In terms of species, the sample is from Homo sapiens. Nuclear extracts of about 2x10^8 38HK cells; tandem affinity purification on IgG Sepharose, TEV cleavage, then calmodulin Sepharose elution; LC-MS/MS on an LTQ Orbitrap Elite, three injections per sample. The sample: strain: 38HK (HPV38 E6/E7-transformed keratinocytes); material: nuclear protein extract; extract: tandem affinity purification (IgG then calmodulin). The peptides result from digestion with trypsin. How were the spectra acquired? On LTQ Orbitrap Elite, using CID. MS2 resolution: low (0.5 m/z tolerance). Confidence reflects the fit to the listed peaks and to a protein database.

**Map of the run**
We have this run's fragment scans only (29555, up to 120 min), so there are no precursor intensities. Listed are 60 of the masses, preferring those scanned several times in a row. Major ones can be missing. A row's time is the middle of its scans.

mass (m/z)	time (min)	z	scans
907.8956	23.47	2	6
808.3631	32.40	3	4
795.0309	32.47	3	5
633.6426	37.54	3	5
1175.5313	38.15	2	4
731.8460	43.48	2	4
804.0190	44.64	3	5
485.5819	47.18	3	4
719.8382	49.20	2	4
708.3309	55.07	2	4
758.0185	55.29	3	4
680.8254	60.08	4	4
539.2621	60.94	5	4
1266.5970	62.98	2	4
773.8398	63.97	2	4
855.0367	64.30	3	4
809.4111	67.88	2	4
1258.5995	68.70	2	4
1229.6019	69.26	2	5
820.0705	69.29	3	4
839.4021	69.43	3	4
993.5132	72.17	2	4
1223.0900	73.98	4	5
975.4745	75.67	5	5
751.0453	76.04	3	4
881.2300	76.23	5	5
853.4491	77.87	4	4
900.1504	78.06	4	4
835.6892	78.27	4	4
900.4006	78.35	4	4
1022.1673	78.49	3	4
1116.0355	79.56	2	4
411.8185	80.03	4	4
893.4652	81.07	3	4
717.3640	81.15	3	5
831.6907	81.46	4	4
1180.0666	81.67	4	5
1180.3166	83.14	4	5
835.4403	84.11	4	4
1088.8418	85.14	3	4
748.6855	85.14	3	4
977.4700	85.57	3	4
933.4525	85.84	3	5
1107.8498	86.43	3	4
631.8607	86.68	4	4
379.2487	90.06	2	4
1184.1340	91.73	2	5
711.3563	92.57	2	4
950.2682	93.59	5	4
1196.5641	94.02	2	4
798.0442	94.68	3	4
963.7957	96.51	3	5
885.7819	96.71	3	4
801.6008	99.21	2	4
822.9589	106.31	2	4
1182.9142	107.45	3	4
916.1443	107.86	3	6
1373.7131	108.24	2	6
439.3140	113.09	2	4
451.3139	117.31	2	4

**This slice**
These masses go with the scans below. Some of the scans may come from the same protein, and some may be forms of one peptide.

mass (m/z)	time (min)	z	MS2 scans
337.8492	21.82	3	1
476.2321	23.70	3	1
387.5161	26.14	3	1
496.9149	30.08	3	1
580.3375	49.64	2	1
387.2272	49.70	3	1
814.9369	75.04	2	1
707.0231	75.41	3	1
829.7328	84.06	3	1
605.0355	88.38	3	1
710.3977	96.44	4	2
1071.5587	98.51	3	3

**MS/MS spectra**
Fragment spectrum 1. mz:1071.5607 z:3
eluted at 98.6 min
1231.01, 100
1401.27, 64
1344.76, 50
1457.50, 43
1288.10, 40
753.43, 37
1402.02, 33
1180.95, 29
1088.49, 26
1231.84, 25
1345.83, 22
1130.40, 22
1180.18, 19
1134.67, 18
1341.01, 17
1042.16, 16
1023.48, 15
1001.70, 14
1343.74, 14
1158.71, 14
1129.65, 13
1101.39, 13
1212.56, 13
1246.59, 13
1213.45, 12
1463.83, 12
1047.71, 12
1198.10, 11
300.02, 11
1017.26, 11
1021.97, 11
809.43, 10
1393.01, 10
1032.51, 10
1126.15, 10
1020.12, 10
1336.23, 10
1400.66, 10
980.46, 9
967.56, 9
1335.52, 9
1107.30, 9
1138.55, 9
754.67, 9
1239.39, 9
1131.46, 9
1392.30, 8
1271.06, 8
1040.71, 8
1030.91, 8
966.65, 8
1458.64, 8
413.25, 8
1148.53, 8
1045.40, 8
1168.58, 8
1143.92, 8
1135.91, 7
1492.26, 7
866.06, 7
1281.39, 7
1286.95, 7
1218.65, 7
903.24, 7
Peptide: [Carbamidomethyl]-NQILNLTTDNANILLQIDNARLAADDFR, unlikely, 35%
Source protein: Keratin, type I cytoskeletal 10 (KRT10, P13645) (or a close relative), if the peptide is right
Explained peaks:
  300.02 b2
  413.25 b3
  753.43 b6
  809.43 y14++
  866.06 y15++
  966.65 b17-H2O++
  1129.65 y20++
  1148.53 y10
  1180.18 y21++
  1231.01 y22++
  1246.59 y11-NH3
  1400.66 y25++
  1457.50 y26++

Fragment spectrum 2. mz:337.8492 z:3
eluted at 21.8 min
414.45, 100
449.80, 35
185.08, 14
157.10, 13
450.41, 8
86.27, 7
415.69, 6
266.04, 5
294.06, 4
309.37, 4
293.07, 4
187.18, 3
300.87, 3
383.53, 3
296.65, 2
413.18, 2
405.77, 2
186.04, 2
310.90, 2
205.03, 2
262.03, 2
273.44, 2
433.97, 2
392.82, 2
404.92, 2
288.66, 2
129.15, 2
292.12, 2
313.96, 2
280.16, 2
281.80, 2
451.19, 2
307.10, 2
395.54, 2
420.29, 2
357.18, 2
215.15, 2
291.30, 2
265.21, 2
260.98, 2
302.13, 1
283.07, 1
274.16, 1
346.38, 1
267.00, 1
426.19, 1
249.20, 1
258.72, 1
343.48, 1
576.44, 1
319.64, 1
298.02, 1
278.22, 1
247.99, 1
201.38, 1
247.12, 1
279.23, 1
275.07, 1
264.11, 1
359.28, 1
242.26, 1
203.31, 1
Peptide: LAGGHGVSASR, confident, 99%
Source protein: FH1/FH2 domain-containing protein 1 (FHOD1, Q9Y613)
Explained peaks:
  157.10 a2 or y1-H2O
  185.08 b2
  262.03 y2
  296.65 b7++
  414.45 y9++
  449.80 y10++

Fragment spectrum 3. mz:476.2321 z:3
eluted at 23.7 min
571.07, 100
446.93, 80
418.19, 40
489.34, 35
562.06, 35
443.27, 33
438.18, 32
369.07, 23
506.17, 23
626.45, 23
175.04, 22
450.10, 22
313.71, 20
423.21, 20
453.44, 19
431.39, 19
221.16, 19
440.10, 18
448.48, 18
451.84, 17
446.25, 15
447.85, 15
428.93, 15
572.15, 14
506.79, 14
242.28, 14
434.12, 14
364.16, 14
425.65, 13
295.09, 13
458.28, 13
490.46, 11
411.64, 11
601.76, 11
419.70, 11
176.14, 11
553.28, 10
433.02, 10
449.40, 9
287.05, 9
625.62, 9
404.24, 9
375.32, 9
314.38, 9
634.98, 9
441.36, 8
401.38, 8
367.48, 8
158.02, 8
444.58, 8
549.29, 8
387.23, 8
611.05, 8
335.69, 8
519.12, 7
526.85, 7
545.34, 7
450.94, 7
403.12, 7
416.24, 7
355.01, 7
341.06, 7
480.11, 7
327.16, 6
Peptide: [Carbamidomethyl]-TQEHFTHNTVR, probable, 85%
Source protein: Protein phosphatase 3 catalytic subunit alpha (PPP3CA, Q08209)
Explained peaks:
  175.04 y1
  287.05 b2
  313.71 y5++ or b7+++
  364.16 y6++
  375.32 y3
  401.38 b6++
  416.24 b3
  438.18 y7++
  489.34 y4
  490.46 y4 M+1
  526.85 b8++
  553.28 b4
  571.07 y9++
  626.45 y5
  634.98 y10++

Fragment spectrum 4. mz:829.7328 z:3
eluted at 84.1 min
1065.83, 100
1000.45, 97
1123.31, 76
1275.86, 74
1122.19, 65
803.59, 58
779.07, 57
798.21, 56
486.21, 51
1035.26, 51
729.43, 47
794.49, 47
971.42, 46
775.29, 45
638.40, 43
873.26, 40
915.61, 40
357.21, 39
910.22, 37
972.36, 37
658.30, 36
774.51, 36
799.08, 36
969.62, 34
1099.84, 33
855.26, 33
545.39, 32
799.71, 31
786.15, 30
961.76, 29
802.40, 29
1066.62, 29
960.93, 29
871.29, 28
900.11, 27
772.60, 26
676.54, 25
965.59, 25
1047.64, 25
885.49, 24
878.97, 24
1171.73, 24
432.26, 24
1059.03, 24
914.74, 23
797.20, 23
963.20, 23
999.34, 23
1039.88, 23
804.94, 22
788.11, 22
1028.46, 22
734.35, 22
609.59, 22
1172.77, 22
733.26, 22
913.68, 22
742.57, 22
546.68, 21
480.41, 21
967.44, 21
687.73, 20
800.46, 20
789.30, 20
Peptide: NELMYQLEQDHDLQ[Deamidated]AILQER, likely, 80% / NELMYQLEQ[Deamidated]DHDLQAILQER, unlikely, 10%
Positional isomers that this scan does not fully resolve.
Source protein: ATP-dependent RNA helicase A (DHX9, Q08211)
Explained peaks, taking the likeliest candidate:
  357.21 b3
  432.26 y3
  486.21 y8++
  545.39 y4
  658.30 y5
  729.43 y6
  734.35 y12++
  779.07 b6
  798.21 y13++
  855.26 y14++
  915.61 b15++
  971.42 y8
  1000.45 y16++
  1028.46 b17++
  1065.83 y17++

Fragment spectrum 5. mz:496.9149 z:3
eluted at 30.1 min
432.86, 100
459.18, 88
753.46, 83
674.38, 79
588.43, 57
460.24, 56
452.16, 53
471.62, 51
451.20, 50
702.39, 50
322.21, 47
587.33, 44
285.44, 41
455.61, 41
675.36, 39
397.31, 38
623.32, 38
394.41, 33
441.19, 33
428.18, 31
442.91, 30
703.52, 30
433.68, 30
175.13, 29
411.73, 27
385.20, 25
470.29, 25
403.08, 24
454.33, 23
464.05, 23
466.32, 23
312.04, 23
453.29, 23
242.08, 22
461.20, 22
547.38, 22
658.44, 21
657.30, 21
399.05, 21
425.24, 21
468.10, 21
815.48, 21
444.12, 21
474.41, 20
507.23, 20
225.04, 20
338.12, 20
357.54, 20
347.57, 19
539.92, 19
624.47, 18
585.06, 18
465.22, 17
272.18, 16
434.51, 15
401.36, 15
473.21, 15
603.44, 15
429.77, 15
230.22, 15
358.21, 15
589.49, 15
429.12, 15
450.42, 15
Peptide: RSNTENLSQHFR, confident, 99%
Source protein: LIM domain and actin-binding protein 1 (LIMA1, Q9UHB6)
Explained peaks:
  175.13 y1
  230.22 b4++ or y3++
  322.21 y2
  358.21 b3
  394.41 y6++
  441.19 b4-H2O or y3-H2O
  451.20 y7++
  452.16 b8++
  459.18 y3 or b4
  587.33 y4
  588.43 b5
  589.49 b5 M+1
  623.32 y10++
  657.30 y5-NH3
  674.38 y5
  675.36 y5 M+1
  702.39 b6
  815.48 b7

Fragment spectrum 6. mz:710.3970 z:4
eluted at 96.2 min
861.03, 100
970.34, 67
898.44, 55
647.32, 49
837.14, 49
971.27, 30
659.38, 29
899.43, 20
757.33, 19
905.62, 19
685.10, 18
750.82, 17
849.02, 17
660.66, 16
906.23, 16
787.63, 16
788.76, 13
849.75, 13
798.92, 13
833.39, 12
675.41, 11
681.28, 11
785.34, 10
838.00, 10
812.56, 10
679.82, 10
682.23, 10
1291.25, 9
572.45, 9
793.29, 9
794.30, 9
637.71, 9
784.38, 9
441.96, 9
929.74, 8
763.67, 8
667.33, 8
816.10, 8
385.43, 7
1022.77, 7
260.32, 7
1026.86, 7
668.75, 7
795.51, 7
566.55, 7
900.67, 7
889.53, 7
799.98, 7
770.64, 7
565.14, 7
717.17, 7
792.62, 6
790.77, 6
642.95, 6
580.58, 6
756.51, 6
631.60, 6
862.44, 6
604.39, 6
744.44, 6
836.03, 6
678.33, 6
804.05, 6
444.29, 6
Peptide: unassigned

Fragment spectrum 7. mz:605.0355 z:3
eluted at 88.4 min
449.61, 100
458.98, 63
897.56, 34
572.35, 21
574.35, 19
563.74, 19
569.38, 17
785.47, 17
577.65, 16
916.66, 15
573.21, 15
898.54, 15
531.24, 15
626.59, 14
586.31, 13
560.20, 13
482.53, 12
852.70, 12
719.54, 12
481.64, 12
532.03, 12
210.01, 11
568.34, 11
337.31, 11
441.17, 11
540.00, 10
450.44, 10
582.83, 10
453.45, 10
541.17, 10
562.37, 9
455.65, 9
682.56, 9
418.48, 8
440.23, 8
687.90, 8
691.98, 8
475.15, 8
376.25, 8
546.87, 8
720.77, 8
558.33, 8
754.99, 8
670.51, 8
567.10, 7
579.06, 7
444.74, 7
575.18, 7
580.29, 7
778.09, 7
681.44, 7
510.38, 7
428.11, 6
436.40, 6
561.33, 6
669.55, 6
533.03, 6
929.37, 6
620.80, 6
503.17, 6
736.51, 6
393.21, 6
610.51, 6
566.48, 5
Peptide: FRSILLSVPLLVVDNK, probable, 90%
Source protein: Coatomer subunit alpha (COPA, P53621)
Explained peaks:
  376.25 y3
  449.61 y8++
  458.98 b8++
  475.15 y4
  563.74 b10++
  574.35 y5
  575.18 y5 M+1
  719.54 b13++
  897.56 y8
  898.54 y8 M+1
  916.66 b8

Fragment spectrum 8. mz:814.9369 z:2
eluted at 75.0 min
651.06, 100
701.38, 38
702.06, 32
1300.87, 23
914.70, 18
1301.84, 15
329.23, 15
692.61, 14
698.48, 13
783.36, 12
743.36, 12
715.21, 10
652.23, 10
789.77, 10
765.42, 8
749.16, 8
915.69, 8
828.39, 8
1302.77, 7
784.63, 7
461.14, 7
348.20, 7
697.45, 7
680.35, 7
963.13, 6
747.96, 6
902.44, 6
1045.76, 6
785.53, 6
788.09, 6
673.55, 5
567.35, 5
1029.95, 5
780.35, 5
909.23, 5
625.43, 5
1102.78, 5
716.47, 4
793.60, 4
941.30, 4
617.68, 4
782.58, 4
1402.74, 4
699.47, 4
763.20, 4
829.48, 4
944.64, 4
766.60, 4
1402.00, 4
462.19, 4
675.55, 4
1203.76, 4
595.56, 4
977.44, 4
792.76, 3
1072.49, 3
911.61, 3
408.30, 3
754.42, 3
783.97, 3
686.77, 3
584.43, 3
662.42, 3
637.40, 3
Peptide: [Carbamidomethyl]-GLTPTGMLPSGVLSGGK, likely, 70%
Source protein: Protein phosphatase 3 catalytic subunit alpha (PPP3CA, Q08209), if the peptide is right
Explained peaks:
  329.23 b3
  348.20 y4
  408.30 b4-H2O
  461.14 y5
  584.43 b6
  651.06 y14++
  692.61 y15-H2O++
  697.45 b7-H2O
  701.38 y15++
  715.21 b7
  749.16 y16-H2O++
  783.36 y9-H2O
  828.39 b8
  829.48 b8 M+1
  914.70 y10
  915.69 y10 M+1
  1203.76 y13
  1300.87 y14
  1301.84 y14 M+1

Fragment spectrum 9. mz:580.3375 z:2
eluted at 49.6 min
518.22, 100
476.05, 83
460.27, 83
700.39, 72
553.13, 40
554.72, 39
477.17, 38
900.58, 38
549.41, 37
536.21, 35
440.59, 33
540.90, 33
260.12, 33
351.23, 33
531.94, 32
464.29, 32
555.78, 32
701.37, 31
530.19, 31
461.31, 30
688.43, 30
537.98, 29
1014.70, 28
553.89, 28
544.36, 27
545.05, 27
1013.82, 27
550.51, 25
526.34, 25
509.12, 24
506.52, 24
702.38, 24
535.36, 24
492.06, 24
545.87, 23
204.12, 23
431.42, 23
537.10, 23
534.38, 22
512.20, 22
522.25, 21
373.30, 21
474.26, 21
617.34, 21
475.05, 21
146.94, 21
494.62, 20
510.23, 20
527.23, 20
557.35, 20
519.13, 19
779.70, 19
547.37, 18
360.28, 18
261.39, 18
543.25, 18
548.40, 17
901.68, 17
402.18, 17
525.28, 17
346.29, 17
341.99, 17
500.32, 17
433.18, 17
Peptide: SREVIDSIIK, probable, 95%
Source protein: Histidine ammonia-lyase (HAL, P42357)
Explained peaks:
  146.94 y1
  260.12 y2
  373.30 y3 or b3
  460.27 y4
  461.31 y4 M+1
  557.35 y5-H2O or a5
  688.43 y6
  700.39 b6
  701.37 b6 M+1
  900.58 b8
  901.68 b8 M+1

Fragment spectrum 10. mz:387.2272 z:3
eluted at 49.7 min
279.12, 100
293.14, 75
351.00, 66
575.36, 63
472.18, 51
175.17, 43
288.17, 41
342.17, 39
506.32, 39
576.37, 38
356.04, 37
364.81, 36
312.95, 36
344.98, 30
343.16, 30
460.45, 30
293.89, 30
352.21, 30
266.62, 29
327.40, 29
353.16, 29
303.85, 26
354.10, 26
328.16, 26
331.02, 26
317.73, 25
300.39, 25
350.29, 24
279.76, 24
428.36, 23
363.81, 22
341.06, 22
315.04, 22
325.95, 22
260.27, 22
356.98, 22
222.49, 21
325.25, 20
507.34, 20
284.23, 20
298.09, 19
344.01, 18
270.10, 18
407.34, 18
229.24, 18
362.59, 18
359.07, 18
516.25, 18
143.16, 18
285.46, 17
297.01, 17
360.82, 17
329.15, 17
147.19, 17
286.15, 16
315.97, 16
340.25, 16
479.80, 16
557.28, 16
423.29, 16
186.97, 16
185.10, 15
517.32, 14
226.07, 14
The same neutral mass as scan 9, in a different charge state and at about the same time. Shared peaks include scan 9's y1, y2 and y4.
Peptide: SREVIDSIIK, probable, 95%
Source protein: Histidine ammonia-lyase (HAL, P42357)
Explained peaks:
  147.19 y1
  260.27 y2
  288.17 y5++
  293.14 b5++
  344.98 y6++
  351.00 b6++
  460.45 y4
  472.18 b4
  575.36 y5

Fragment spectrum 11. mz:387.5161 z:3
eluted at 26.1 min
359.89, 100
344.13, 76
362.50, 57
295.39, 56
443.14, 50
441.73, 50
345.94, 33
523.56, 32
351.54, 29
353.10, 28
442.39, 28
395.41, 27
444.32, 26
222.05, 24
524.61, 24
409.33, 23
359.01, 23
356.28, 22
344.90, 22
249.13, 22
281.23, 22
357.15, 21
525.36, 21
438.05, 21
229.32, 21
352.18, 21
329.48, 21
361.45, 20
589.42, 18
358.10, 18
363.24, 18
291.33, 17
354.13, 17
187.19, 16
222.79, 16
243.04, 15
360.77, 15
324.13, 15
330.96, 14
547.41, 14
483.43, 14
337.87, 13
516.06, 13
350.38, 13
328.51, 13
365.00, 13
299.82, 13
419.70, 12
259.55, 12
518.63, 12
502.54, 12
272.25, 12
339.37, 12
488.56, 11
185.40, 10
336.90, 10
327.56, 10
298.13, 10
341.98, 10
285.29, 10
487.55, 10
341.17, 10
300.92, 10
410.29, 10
Peptide: ADHPPAEVTSH, probable, 95%
Source protein: LIM domain and actin-binding protein 1 (LIMA1, Q9UHB6)
Explained peaks:
  187.19 b2
  243.04 y2
  295.39 b6++
  324.13 b3
  344.13 y3
  359.89 b7++
  409.33 b8++
  443.14 y4

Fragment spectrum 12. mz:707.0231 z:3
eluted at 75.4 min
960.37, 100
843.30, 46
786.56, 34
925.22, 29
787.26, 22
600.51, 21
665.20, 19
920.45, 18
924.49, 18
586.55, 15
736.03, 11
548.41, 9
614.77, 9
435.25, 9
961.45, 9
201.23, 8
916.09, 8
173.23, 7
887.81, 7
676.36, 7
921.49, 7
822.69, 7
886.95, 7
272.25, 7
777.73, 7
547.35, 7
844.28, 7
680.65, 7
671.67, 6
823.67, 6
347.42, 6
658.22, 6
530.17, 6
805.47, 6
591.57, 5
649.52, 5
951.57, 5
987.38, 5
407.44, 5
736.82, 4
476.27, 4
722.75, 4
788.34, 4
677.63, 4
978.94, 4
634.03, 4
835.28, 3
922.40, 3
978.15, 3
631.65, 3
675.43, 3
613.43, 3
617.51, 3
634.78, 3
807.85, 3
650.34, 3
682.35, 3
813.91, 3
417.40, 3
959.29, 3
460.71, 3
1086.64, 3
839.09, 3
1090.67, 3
Peptide: SLAYLTAATHGLDEEAESLK, confident, 99%
Source protein: Coatomer subunit alpha (COPA, P53621)
Explained peaks:
  173.23 a2
  201.23 b2
  272.25 b3
  347.42 y3
  435.25 b4
  476.27 y4
  547.35 y5
  548.41 b5
  600.51 b12++
  614.77 y11++
  665.20 y12++
  676.36 y6
  736.03 y14++
  786.56 y15++
  787.26 b15++
  805.47 y7
  843.30 y16++
  886.95 b17++
  920.45 y8
  924.49 y17++
  960.37 y18++
  1086.64 b11
  1090.67 y10

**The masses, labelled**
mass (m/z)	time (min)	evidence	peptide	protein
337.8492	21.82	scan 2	LAGGHGVSASR	FHOD1
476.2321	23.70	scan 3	[Carbamidomethyl]-TQEHFTHNTVR	PPP3CA
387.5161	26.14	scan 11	ADHPPAEVTSH	LIMA1
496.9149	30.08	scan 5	RSNTENLSQHFR	LIMA1
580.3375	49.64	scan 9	SREVIDSIIK	HAL
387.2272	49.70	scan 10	SREVIDSIIK	HAL
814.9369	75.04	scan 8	[Carbamidomethyl]-GLTPTGMLPSGVLSGGK (uncertain)	PPP3CA, if the peptide is right
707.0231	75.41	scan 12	SLAYLTAATHGLDEEAESLK	COPA
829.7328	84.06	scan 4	NELMYQLEQDHDLQ[Deamidated]AILQER (site uncertain)	DHX9
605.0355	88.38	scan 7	FRSILLSVPLLVVDNK	COPA
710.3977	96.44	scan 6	unassigned	-
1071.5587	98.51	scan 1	[Carbamidomethyl]-NQILNLTTDNANILLQIDNARLAADDFR (only a guess)	KRT10 (or a close relative), if the peptide is right

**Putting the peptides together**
- Scans 5 and 11: 2 peptides of LIM domain and actin-binding protein 1 (LIMA1, Q9UHB6). These scans cover residues 54-65 and 101-111 of its 759 residues.
- Scans 7 and 12: 2 peptides of Coatomer subunit alpha (COPA, P53621). These scans cover residues 756-775 and 1029-1044 of its 1224 residues.